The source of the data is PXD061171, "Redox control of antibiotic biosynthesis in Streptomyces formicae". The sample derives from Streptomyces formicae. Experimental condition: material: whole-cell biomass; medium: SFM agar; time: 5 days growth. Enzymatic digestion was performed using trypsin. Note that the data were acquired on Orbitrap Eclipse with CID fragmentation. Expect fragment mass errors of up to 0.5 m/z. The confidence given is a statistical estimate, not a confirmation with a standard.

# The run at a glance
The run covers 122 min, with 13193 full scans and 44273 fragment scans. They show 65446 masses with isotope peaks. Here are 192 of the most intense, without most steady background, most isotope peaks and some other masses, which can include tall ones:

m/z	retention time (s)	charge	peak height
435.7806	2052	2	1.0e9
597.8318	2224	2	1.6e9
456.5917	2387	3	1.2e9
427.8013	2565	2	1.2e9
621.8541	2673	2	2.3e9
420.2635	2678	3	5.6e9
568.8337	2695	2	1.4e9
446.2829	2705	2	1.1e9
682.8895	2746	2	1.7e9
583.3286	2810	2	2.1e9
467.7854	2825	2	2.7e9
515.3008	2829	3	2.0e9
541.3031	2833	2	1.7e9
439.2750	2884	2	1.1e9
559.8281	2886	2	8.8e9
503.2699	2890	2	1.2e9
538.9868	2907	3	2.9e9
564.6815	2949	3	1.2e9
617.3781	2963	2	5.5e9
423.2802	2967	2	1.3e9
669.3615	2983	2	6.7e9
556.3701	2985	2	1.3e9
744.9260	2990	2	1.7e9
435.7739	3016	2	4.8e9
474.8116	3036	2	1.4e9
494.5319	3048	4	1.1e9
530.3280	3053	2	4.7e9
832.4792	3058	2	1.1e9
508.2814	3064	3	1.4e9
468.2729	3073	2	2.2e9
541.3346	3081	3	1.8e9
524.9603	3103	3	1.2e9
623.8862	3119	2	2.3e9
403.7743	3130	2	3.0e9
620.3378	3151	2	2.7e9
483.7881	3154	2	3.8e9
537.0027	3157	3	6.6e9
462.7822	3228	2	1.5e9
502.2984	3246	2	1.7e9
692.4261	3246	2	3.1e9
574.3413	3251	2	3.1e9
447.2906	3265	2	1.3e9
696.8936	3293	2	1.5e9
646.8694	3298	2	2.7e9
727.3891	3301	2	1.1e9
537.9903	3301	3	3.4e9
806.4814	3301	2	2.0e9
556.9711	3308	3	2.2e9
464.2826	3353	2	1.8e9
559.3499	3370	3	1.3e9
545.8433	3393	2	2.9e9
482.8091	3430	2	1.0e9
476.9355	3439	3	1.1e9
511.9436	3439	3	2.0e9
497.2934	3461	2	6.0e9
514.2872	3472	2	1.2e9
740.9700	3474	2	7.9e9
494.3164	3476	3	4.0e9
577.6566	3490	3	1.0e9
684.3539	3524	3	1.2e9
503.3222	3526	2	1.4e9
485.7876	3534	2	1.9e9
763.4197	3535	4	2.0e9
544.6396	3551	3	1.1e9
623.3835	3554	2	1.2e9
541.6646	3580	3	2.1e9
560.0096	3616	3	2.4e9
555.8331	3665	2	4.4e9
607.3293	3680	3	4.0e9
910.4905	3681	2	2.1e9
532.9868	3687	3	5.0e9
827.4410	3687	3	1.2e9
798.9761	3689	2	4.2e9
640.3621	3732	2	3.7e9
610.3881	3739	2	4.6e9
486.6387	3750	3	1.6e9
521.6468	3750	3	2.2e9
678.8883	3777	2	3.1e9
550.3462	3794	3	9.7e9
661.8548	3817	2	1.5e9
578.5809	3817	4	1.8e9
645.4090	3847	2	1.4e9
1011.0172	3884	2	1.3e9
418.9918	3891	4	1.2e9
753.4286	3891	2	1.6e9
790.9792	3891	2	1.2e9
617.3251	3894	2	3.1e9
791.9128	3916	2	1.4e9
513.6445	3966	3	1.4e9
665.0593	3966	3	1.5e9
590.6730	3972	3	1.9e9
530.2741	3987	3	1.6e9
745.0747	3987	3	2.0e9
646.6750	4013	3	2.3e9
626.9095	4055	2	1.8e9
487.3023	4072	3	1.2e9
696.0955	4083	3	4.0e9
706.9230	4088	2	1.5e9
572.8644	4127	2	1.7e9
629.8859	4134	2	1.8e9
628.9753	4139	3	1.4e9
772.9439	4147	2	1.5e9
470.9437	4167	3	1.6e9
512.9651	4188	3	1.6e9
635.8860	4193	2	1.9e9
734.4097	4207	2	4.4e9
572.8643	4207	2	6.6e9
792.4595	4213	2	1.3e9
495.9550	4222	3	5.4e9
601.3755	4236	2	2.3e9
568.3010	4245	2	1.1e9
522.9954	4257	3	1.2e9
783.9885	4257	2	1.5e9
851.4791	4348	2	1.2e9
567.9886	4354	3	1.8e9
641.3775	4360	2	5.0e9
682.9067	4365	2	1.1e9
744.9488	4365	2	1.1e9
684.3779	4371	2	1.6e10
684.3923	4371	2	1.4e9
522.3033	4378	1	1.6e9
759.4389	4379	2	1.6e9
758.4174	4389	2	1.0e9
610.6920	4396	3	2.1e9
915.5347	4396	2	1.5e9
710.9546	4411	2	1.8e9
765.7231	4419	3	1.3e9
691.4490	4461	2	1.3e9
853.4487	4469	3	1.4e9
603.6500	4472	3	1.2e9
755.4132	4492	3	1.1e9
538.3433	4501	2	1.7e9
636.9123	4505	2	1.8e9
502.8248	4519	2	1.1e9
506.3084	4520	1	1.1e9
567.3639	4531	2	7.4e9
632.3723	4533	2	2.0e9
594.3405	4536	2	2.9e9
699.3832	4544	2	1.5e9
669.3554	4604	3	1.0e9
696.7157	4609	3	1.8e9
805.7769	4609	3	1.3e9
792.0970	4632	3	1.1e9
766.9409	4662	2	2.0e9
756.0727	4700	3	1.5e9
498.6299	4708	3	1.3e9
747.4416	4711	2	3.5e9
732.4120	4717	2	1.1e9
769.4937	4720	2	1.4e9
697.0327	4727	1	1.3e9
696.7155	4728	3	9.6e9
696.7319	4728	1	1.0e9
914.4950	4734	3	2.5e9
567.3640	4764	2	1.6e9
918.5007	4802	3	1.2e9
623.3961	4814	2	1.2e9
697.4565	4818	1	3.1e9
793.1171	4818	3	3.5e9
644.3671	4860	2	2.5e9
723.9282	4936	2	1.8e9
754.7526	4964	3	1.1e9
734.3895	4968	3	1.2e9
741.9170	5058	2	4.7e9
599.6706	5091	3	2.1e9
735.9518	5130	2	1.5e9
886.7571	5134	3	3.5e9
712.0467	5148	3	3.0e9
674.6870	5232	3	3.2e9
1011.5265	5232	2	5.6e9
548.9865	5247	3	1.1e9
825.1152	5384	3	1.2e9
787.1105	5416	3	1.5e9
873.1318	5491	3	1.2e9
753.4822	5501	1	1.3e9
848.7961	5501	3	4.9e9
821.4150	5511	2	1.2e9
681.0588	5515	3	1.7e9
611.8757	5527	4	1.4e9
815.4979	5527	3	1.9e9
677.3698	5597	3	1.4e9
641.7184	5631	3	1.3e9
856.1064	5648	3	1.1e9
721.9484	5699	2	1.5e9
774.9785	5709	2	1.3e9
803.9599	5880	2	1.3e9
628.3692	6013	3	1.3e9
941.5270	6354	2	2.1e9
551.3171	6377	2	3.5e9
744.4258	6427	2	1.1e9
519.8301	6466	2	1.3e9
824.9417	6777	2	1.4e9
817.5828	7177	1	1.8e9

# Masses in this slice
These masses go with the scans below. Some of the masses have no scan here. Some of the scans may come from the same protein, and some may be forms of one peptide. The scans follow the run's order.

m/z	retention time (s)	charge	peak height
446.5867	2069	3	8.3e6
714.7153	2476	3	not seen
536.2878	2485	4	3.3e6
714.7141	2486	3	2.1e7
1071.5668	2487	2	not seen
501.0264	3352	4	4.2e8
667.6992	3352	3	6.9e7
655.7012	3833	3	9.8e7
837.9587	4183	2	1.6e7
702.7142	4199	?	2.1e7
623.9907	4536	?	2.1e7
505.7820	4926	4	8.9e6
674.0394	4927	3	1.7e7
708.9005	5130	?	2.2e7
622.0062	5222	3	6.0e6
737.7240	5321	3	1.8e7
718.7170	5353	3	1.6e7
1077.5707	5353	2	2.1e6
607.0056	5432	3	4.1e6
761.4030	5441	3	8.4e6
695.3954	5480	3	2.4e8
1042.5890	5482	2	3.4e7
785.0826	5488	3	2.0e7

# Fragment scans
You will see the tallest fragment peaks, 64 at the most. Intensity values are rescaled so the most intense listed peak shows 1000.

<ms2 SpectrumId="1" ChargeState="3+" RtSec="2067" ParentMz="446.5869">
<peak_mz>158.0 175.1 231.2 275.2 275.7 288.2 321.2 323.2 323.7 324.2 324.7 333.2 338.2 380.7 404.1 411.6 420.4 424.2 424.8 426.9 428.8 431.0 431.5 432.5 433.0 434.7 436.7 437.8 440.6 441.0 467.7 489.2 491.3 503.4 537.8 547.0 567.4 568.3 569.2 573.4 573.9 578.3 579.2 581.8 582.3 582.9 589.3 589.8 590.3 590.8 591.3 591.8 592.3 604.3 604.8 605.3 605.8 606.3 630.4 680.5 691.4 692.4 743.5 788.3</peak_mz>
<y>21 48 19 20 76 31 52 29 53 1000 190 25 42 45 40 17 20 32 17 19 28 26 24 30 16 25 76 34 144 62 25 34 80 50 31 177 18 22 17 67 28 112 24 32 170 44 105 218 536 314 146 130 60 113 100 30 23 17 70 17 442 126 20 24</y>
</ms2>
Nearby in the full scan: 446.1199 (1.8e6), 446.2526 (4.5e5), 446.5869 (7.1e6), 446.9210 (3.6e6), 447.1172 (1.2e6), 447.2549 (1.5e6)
Ranking:
1) [+304.2071]-RADLSSASAR: firm
Peak labels: 175.1 y1, 324.2 b3^2, 333.2 y3, 440.6 precursor-18^3, 467.7 b6^2, 491.3 y5, 503.4 b7^2, 547.0 b8^2, 578.3 y6, 579.2 y6 13C, 582.3 b9^2, 630.4 b3-17, 691.4 y7, 692.4 y7 13C

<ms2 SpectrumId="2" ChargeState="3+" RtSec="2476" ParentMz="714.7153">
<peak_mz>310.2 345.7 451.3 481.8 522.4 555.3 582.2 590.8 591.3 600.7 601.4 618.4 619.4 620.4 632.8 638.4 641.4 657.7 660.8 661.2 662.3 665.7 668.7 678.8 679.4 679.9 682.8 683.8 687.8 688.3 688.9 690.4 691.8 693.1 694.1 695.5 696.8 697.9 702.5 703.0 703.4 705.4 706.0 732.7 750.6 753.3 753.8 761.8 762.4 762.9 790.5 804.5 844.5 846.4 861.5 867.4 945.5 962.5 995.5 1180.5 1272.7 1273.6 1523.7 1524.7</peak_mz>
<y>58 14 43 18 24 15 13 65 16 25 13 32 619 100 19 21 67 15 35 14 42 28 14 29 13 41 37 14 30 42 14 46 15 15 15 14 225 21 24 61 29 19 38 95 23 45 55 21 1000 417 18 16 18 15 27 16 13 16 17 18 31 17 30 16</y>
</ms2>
Ranking:
1) [+304.2071]-TSTDSAQNATGNAPAK[+304.2071]: firm
Peak labels: 310.2 y3^2, 451.3 y1, 522.4 y2, 590.8 b9^2, 619.4 y3, 620.4 y3 13C, 638.4 y10^2, 641.4 b10^2, 660.8 b11-18^2, 690.4 y4, 753.3 b13-18^2, 762.4 b13^2, 861.5 y6, 1523.7 b13, 1524.7 b13 13C

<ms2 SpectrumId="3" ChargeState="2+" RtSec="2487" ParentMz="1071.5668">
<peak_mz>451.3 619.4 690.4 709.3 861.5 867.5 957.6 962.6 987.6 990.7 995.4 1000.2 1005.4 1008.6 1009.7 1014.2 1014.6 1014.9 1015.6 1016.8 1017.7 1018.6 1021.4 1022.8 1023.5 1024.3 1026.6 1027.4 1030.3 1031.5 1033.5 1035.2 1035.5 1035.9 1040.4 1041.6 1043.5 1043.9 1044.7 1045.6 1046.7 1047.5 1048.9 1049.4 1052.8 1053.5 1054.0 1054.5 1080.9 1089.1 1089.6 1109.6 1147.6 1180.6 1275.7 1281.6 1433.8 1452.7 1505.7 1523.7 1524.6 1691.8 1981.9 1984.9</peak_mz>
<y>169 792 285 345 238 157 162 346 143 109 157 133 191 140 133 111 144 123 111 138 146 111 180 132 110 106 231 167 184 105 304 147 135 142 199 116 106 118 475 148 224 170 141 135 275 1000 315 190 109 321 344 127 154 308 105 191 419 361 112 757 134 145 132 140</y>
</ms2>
Same neutral mass as scan 2, at another charge and at about the same time. Shared peaks include scan 2's b13, y1, y3, y4 and y6.
Ranking:
1) [+304.2071]-TSTDSAQNATGNAPAK[+304.2071]: firm
Peak labels: 451.3 y1, 619.4 y3, 690.4 y4, 709.3 b4, 861.5 y6, 867.5 b6, 962.6 y7, 995.4 b7, 1033.5 y8, 1109.6 b8, 1147.6 y9, 1180.6 b9, 1275.7 y10, 1281.6 b10, 1433.8 y12, 1452.7 b12, 1505.7 b13-18, 1523.7 b13, 1524.6 b13 13C, 1691.8 b15

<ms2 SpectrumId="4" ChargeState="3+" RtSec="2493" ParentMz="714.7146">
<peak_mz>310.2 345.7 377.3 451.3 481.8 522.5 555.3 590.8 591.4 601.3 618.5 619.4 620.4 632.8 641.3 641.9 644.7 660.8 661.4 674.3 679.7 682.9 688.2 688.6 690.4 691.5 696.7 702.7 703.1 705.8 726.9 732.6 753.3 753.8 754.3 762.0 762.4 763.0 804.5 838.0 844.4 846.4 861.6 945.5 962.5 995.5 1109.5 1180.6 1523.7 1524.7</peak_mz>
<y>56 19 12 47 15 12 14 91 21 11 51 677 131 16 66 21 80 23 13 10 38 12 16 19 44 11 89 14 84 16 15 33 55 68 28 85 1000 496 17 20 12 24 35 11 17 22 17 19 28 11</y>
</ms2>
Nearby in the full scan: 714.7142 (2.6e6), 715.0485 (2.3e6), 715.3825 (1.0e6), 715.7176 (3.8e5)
Same precursor as scan 2 and at about the same time. The peaks in common include that scan's b10^2, b13, b13^2, y1, y3, y3^2, y4 and y6.
Ranking:
1) [+304.2071]-TSTDSAQNATGNAPAK[+304.2071]: firm
Peak labels: 310.2 y3^2, 451.3 y1, 590.8 b9^2, 619.4 y3, 620.4 y3 13C, 641.3 b10^2, 660.8 b11-18^2, 690.4 y4, 691.5 y4 13C, 753.3 b13-18^2, 762.4 b13^2, 846.4 b15^2, 861.6 y6, 995.5 b7, 1109.5 b8, 1180.6 b9, 1523.7 b13, 1524.7 b13 13C

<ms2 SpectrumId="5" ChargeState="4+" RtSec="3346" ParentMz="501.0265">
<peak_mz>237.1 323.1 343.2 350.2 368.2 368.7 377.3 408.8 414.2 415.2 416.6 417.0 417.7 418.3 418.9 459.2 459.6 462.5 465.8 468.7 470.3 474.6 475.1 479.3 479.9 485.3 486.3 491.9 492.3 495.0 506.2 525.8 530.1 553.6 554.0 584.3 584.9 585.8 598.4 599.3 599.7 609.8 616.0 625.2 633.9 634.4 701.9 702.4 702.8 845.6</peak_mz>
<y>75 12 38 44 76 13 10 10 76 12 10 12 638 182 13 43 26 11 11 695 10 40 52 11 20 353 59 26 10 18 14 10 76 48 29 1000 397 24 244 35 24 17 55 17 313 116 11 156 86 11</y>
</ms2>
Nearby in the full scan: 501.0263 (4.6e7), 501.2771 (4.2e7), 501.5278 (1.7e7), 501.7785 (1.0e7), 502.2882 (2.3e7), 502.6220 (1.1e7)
Ranking:
1) [+304.2071]-LREEGYDVHIAAPAR: firm
Peak labels: 343.2 y3, 368.2 y7^2, 414.2 y4, 415.2 y4 13C, 417.7 y8^2, 418.3 b1, 468.7 b9^3, 485.3 y5, 486.3 y5 13C, 584.3 b7^2, 598.4 y6, 599.3 y6 13C, 633.9 b8^2, 702.4 b9^2

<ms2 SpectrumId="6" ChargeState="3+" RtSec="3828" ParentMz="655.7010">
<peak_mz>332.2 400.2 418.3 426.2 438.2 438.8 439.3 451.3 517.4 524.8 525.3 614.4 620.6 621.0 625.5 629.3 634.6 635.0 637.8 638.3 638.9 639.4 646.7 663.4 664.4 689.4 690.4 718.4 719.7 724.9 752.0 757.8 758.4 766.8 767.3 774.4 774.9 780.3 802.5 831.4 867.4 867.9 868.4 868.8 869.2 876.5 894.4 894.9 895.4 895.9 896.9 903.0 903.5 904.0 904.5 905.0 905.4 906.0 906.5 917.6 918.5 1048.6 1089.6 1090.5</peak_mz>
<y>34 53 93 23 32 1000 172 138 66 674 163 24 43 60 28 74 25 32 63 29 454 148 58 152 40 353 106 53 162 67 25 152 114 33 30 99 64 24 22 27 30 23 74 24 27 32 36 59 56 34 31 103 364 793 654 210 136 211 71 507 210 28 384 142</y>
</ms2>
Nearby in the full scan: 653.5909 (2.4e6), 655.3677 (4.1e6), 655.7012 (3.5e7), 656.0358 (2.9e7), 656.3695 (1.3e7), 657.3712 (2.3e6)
Ranking:
1) [+304.2071]-LVGDLDGDGRPDK[+304.2071]: firm
Peak labels: 332.2 y3^2, 418.3 b1, 438.8 y5^2, 451.3 y1, 517.4 b2, 524.8 y7^2, 638.9 y9^2, 663.4 y3, 664.4 y3 13C, 689.4 b4, 690.4 b4 13C, 724.9 y11^2, 757.8 b12^2, 774.4 y12^2, 802.5 b5, 876.5 y5, 917.6 b6, 918.5 b6 13C, 1048.6 y7, 1089.6 b8, 1090.5 b8 13C

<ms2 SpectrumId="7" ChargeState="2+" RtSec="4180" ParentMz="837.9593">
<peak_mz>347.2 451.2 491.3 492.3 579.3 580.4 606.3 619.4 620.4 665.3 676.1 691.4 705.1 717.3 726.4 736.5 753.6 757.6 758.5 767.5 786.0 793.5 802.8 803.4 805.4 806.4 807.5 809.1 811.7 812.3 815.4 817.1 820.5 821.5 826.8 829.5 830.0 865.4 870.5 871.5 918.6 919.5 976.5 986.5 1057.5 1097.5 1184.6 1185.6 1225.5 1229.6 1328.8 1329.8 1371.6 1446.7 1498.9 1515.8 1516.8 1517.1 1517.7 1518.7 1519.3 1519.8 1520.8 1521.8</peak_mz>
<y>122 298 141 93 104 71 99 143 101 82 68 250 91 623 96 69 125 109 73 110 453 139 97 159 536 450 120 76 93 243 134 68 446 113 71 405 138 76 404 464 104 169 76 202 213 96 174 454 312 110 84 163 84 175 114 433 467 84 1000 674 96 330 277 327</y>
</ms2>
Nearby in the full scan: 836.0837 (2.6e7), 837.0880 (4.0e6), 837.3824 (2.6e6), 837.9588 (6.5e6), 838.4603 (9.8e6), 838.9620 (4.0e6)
Ranking:
1) [+304.2071]-WGAADGSFGAK[+304.2071]: fair
Peak labels: 451.2 y1, 491.3 b1, 579.3 y3, 619.4 b3, 726.4 y4, 805.4 b5, 870.5 y6, 1184.6 y10

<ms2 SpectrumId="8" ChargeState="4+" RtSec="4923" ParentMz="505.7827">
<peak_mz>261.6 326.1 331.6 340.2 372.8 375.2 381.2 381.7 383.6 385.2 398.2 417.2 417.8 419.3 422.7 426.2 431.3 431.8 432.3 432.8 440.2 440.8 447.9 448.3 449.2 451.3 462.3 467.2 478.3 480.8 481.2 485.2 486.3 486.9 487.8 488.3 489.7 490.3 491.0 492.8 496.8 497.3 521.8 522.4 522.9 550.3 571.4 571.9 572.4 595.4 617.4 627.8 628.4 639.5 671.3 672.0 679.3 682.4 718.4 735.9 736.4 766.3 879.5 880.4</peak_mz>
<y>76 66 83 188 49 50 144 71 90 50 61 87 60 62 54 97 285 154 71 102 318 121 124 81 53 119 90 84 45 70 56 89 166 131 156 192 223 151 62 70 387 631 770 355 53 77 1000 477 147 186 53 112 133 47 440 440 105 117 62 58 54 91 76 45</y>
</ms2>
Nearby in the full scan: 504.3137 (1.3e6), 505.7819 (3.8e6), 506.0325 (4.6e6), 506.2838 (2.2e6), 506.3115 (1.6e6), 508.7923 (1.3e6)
Ranking:
1) NAHQVESLVANLISVNRR: firm
Peak labels: 340.2 b6^2, 372.8 y6^2, 383.6 b7^2, 440.2 b8^2, 451.3 b4, 486.3 y8^2, 489.7 b9^2, 521.8 y9^2, 550.3 b5, 571.4 y10^2, 627.8 y11^2, 671.3 y12^2, 679.3 b6, 735.9 y13^2, 766.3 b7, 879.5 b8, 880.4 b8 13C

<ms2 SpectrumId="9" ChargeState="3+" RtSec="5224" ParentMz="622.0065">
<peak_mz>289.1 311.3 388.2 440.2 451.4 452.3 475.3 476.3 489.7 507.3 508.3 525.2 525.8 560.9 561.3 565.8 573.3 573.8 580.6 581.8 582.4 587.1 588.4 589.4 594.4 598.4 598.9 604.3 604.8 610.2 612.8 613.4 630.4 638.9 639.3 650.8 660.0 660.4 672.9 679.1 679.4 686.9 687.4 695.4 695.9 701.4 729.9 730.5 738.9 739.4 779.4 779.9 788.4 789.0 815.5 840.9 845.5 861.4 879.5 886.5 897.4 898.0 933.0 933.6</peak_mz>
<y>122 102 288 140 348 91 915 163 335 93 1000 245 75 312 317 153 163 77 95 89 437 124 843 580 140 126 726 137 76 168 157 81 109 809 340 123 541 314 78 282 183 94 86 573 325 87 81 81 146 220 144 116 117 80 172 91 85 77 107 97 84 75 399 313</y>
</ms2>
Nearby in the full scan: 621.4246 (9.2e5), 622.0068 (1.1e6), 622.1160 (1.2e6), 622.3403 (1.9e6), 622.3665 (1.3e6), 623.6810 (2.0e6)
Compared with scan 8, the neutral mass is about 156.10 Da lighter. Recurring here: scan 8's b6, b8, b8^2 and b9^2.
Ranking:
1) NAHQVESLVANLISVNR: firm
Peak labels: 289.1 y2, 388.2 y3, 440.2 b8^2, 475.3 y4, 476.3 y4 13C, 489.7 b9^2, 525.2 b10^2, 573.3 b11-18^2, 582.4 b11^2, 588.4 y5, 638.9 b12^2, 679.4 b6, 695.4 b13^2, 701.4 y6, 729.9 b14-18^2, 739.4 b14^2, 779.4 b15-18^2, 788.4 b15^2, 815.5 y7, 845.5 b16^2, 861.4 b8-18, 879.5 b8, 886.5 y8

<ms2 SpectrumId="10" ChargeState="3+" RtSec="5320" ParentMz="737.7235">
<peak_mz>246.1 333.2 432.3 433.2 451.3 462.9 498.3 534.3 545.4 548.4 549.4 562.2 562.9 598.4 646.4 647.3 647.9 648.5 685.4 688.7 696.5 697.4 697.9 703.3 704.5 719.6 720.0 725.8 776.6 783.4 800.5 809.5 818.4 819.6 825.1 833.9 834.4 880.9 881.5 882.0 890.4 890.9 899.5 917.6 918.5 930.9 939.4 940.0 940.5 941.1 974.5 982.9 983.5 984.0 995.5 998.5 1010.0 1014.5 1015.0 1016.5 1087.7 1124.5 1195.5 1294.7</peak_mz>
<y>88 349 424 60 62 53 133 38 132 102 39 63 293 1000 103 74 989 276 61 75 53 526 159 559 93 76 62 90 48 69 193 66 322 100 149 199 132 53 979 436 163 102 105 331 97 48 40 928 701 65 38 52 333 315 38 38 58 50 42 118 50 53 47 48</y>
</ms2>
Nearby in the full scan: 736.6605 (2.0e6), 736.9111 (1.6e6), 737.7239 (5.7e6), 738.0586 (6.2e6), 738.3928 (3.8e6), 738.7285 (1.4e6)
Ranking:
1) [+304.2071]-GATFQDAEAVVDGTLVSAR: firm
Peak labels: 246.1 y2, 333.2 y3, 432.3 y4, 498.3 b7^2, 534.3 b3, 545.4 y5, 562.9 b8^2, 598.4 b9^2, 646.4 y6, 647.9 b10^2, 685.4 y7-18, 697.4 b11^2, 703.3 y7, 704.5 y7 13C, 783.4 b13^2, 800.5 y8-18, 809.5 b5, 818.4 y8, 819.6 y8 13C, 825.1 b14-18^2, 833.9 b14^2, 890.9 b15^2, 899.5 y9-18, 917.6 y9, 918.5 y9 13C, 940.0 b16^2, 974.5 b17-18^2, 983.5 b17^2, 995.5 b7, 998.5 y10-18, 1010.0 b18-18^2, 1016.5 y10, 1087.7 y11, 1124.5 b8, 1195.5 b9, 1294.7 b10

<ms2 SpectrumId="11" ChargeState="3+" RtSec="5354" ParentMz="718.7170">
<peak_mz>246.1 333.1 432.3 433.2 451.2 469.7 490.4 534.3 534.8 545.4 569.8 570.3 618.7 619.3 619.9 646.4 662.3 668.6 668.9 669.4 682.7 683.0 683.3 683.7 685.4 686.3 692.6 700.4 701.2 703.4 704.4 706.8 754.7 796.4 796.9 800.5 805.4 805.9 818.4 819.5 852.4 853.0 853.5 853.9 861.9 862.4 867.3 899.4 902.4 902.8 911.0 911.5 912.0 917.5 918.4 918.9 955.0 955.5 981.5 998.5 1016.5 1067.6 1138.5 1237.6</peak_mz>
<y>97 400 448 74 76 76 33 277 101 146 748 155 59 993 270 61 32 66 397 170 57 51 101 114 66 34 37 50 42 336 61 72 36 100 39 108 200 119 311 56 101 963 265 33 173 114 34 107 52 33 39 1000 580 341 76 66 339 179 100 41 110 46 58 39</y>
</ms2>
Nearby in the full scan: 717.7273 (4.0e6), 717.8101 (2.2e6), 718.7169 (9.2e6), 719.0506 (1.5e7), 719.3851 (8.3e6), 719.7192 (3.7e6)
Against scan 10, the neutral mass is about 57.02 Da lighter. The peaks in common include that scan's y3, y4, y5, y6, y7, y8, y9 and y10. Moved by the same mass, divided by the ion's charge: that scan's b8 to 1067.6 (b7 here), b8^2 to 534.3 (b7^2 here), b9 to 1138.5 (b8 here), b9^2 to 569.8 (b8^2 here), b10 to 1237.6 (b9 here).
Ranking:
1) [+304.2071]-ATFQDAEAVVDGTLVSAR: firm
Peak labels: 246.1 y2, 333.1 y3, 432.3 y4, 433.2 y4 13C, 534.3 b7^2, 545.4 y5, 569.8 b8^2, 619.3 b9^2, 646.4 y6, 668.9 b10^2, 685.4 y7-18, 686.3 y7-18 13C, 703.4 y7, 704.4 y7 13C, 796.4 b13-18^2, 800.5 y8-18, 805.4 b13^2, 818.4 y8, 819.5 y8 13C, 853.0 b14-18^2, 861.9 b14^2, 911.5 b15^2, 917.5 y9, 918.4 y9 13C, 955.0 b16^2, 981.5 b17-18^2, 1016.5 y10, 1067.6 b7, 1138.5 b8, 1237.6 b9

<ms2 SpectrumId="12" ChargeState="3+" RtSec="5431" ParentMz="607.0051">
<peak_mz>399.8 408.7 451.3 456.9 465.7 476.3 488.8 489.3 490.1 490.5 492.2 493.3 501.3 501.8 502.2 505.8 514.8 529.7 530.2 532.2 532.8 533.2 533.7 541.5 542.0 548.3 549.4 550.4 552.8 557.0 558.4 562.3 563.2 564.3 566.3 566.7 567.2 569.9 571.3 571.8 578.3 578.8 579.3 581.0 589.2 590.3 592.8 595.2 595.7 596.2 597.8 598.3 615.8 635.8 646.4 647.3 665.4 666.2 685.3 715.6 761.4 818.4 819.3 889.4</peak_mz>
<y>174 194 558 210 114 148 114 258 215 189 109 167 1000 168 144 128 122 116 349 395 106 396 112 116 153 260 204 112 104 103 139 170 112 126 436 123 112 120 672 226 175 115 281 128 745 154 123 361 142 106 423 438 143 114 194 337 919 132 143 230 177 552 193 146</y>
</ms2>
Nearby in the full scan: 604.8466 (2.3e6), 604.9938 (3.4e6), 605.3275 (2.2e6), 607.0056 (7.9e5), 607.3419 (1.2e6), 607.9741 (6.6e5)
Ranking:
1) [+304.2071]-LAILTNAGDGVWER: firm
Peak labels: 489.3 b2, 501.3 b7^2, 530.2 b8^2, 552.8 y10^2, 646.4 y5, 665.4 b11^2, 715.6 b4, 761.4 y6, 818.4 y7, 819.3 y7 13C, 889.4 y8

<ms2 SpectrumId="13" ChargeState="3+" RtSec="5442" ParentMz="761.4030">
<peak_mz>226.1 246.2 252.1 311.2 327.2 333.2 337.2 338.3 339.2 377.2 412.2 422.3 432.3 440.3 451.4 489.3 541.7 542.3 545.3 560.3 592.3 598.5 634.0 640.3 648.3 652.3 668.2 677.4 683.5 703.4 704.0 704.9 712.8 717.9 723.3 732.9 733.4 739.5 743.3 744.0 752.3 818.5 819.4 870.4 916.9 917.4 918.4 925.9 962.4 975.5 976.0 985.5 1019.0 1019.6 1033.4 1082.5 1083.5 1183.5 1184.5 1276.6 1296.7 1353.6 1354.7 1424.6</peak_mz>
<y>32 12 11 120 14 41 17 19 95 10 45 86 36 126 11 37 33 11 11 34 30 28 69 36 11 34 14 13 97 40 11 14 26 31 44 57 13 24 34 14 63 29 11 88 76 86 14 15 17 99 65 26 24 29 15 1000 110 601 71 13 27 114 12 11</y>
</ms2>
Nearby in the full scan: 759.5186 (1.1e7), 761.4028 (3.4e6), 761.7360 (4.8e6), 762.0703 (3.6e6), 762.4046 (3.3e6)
Relative to scan 10, the neutral mass is about 71.04 Da heavier. The peaks in common include scan 10's y3, y4, y5, y7, y8 and y9. Moved by the same mass, divided by the ion's charge: scan 10's b9^2 to 634.0 (b10^2 here), b10^2 to 683.5 (b11^2 here), b11^2 to 732.9 (b12^2 here), b16^2 to 975.5 (b17^2 here), b17^2 to 1019.0 (b18^2 here).
Ranking:
1) [+304.2071]-AGATFQDAEAVVDGTLVSAR: good
Peak labels: 333.2 y3, 432.3 y4, 545.3 y5, 634.0 b10^2, 683.5 b11^2, 703.4 y7, 732.9 b12^2, 752.3 b5, 818.5 y8, 819.4 y8 13C, 917.4 y9, 918.4 y9 13C, 975.5 b17^2, 1019.0 b18^2

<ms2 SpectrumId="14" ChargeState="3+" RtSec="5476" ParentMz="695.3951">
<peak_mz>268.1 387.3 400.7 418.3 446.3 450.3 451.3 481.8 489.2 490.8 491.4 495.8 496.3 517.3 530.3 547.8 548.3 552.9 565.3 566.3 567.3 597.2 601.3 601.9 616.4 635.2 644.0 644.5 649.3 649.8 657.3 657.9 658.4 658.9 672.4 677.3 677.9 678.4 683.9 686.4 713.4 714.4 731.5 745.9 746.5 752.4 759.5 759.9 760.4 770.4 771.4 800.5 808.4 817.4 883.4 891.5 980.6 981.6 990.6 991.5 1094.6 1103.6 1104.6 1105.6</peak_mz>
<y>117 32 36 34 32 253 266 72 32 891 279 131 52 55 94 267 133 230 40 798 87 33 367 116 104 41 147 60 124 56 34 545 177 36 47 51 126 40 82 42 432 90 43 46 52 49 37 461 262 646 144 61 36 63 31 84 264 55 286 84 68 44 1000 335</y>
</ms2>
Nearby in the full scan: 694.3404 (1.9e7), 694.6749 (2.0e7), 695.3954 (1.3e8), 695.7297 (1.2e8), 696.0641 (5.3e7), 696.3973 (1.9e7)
Ranking:
1) [+304.2071]-LVVDC[+57.0215]VNPLGFDK[+304.2071]: firm
Peak labels: 418.3 b1, 451.3 y1, 481.8 y6-18^2, 490.8 y6^2, 495.8 b6^2, 517.3 b2, 547.8 y7^2, 552.9 b7^2, 566.3 y2, 567.3 y2 13C, 601.3 b8^2, 616.4 b3, 649.3 b9-18^2 or b9-17^2, 657.9 b9^2, 686.4 b10^2, 713.4 y3, 714.4 y3 13C, 731.5 b4, 752.4 y4-18, 759.9 b11^2, 770.4 y4, 771.4 y4 13C, 808.4 b12-18^2, 817.4 b12^2, 883.4 y5, 891.5 b5, 980.6 y6, 981.6 y6 13C, 990.6 b6, 991.5 b6 13C, 1094.6 y7, 1104.6 b7, 1105.6 b7 13C

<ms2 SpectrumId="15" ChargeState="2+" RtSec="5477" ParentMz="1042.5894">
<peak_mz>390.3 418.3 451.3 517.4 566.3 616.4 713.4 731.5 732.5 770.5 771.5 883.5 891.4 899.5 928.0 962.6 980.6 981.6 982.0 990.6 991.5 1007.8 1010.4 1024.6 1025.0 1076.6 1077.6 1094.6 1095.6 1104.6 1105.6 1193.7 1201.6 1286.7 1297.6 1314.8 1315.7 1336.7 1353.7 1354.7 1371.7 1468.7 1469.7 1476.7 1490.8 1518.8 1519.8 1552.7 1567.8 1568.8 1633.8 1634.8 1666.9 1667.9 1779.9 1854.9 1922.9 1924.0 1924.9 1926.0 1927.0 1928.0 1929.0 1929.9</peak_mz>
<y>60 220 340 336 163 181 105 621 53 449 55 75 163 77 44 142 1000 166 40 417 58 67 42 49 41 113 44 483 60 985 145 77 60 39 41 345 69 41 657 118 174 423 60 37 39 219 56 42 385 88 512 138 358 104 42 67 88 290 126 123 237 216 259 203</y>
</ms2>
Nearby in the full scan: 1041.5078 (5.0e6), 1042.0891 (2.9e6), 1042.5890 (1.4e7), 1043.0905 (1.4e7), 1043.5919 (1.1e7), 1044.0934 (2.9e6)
Same neutral mass as scan 14, in a different charge state and at about the same time. Recurring here: scan 14's b7, y1, y2, y3, y4, y5, y6 and y7.
Ranking:
1) [+304.2071]-LVVDC[+57.0215]VNPLGFDK[+304.2071]: firm
Peak labels: 390.3 a1, 418.3 b1, 451.3 y1, 517.4 b2, 566.3 y2, 616.4 b3, 713.4 y3, 731.5 b4, 732.5 b4 13C, 770.5 y4, 771.5 y4 13C, 883.5 y5, 891.4 b5, 962.6 y6-18 or a6, 980.6 y6, 981.6 y6 13C, 990.6 b6, 991.5 b6 13C, 1076.6 y7-18 or a7, 1094.6 y7, 1095.6 y7 13C, 1104.6 b7, 1105.6 b7 13C, 1193.7 y8, 1201.6 b8, 1286.7 a9, 1297.6 b9-17, 1314.8 b9, 1315.7 b9 13C, 1336.7 y9-17, 1353.7 y9, 1371.7 b10, 1468.7 y10, 1469.7 y10 13C, 1490.8 a11, 1518.8 b11, 1519.8 b11 13C, 1567.8 y11, 1568.8 y11 13C, 1633.8 b12, 1634.8 b12 13C, 1666.9 y12, 1667.9 y12 13C

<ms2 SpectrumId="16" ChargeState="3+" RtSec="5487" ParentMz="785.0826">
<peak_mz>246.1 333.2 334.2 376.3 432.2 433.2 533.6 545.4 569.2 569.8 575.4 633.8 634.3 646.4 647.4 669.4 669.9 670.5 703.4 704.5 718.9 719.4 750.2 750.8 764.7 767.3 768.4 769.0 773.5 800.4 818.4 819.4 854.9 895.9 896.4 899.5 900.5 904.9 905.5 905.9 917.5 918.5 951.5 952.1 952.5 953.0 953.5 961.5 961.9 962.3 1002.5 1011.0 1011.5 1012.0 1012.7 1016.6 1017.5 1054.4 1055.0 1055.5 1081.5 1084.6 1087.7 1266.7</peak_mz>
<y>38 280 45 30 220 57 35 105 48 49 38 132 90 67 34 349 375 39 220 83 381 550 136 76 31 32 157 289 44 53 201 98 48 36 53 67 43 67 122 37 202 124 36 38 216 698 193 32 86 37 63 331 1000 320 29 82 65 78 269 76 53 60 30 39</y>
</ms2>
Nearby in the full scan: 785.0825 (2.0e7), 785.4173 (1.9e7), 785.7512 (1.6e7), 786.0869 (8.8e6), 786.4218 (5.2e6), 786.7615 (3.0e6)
Against scan 13, the neutral mass is about 71.04 Da heavier. Recurring here: scan 13's y3, y4, y5, y7, y8 and y9. Moved by the same mass, divided by the ion's charge: scan 13's b10^2 to 669.4 (b11^2 here), b11^2 to 718.9 (b12^2 here), b12^2 to 768.4 (b13^2 here).
Ranking:
1) [+304.2071]-AAGATFQDAEAVVDGTLVSAR: good
Peak labels: 246.1 y2, 333.2 y3, 376.3 b1, 432.2 y4, 433.2 y4 13C, 545.4 y5, 575.4 b4, 633.8 b10^2, 646.4 y6, 647.4 y6 13C, 669.4 b11^2, 703.4 y7, 704.5 y7 13C, 718.9 b12^2, 768.4 b13^2, 800.4 y8-18, 818.4 y8, 819.4 y8 13C, 895.9 b16-18^2, 899.5 y9-18, 904.9 b16^2, 917.5 y9, 918.5 y9 13C, 951.5 b7, 953.0 b17-18^2, 961.9 b17^2, 1011.5 b18^2, 1016.6 y10, 1017.5 y10 13C, 1055.0 b19^2, 1087.7 y11, 1266.7 b10

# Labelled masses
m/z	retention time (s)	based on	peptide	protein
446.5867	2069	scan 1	[+304.2071]-RADLSSASAR	VCBS repeat-containing protein (A0A291QMH7)
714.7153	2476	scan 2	[+304.2071]-TSTDSAQNATGNAPAK[+304.2071]	NADPH-dependent F420 reductase (A0A291Q6D1)
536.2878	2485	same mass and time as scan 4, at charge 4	[+304.2071]-TSTDSAQNATGNAPAK[+304.2071]	NADPH-dependent F420 reductase (A0A291Q6D1)
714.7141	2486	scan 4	[+304.2071]-TSTDSAQNATGNAPAK[+304.2071]	NADPH-dependent F420 reductase (A0A291Q6D1)
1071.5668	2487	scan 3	[+304.2071]-TSTDSAQNATGNAPAK[+304.2071]	NADPH-dependent F420 reductase (A0A291Q6D1)
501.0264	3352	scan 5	[+304.2071]-LREEGYDVHIAAPAR	ThiJ/PfpI family protein (A0A291Q977)
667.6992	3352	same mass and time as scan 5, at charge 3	[+304.2071]-LREEGYDVHIAAPAR	ThiJ/PfpI family protein (A0A291Q977)
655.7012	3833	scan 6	[+304.2071]-LVGDLDGDGRPDK[+304.2071]	VCBS repeat-containing protein (A0A291QMH7)
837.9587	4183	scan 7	[+304.2071]-WGAADGSFGAK[+304.2071] (uncertain)	VCBS repeat-containing protein (A0A291QMH7), if the peptide is right
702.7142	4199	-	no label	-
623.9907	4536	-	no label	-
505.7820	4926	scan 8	NAHQVESLVANLISVNRR	NADPH-dependent F420 reductase (A0A291Q6D1)
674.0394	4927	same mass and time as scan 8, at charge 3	NAHQVESLVANLISVNRR	NADPH-dependent F420 reductase (A0A291Q6D1)
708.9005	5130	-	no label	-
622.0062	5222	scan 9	NAHQVESLVANLISVNR	NADPH-dependent F420 reductase (A0A291Q6D1)
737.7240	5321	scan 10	[+304.2071]-GATFQDAEAVVDGTLVSAR	ThiJ/PfpI family protein (A0A291Q977)
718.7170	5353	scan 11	[+304.2071]-ATFQDAEAVVDGTLVSAR	ThiJ/PfpI family protein (A0A291Q977)
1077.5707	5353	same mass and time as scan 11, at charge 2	[+304.2071]-ATFQDAEAVVDGTLVSAR	ThiJ/PfpI family protein (A0A291Q977)
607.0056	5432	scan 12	[+304.2071]-LAILTNAGDGVWER	VCBS repeat-containing protein (A0A291QMH7)
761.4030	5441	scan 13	[+304.2071]-AGATFQDAEAVVDGTLVSAR	ThiJ/PfpI family protein (A0A291Q977)
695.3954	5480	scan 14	[+304.2071]-LVVDC[+57.0215]VNPLGFDK[+304.2071]	NADPH-dependent F420 reductase (A0A291Q6D1)
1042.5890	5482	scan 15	[+304.2071]-LVVDC[+57.0215]VNPLGFDK[+304.2071]	NADPH-dependent F420 reductase (A0A291Q6D1)
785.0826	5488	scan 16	[+304.2071]-AAGATFQDAEAVVDGTLVSAR	ThiJ/PfpI family protein (A0A291Q977)

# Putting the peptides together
- Scans 1, 6 and 12: 3 peptides of VCBS repeat-containing protein (KY5_8032c, A0A291QMH7). These scans cover residues 58-70, 153-162 and 188-201 of its 248 residues. Scan 7 may belong here too.
- Scans 2, 3, 4, 8, 9, 14 and 15: 4 peptides of NADPH-dependent F420 reductase (KY5_2261c, A0A291Q6D1). These scans cover residues 2-17, 118-130 and 213-230 of its 242 residues.
- Scans 5, 10, 11, 13 and 16: 5 peptides of ThiJ/PfpI family protein (KY5_3164, A0A291Q977). These scans cover residues 25-39 and 145-165 of its 188 residues.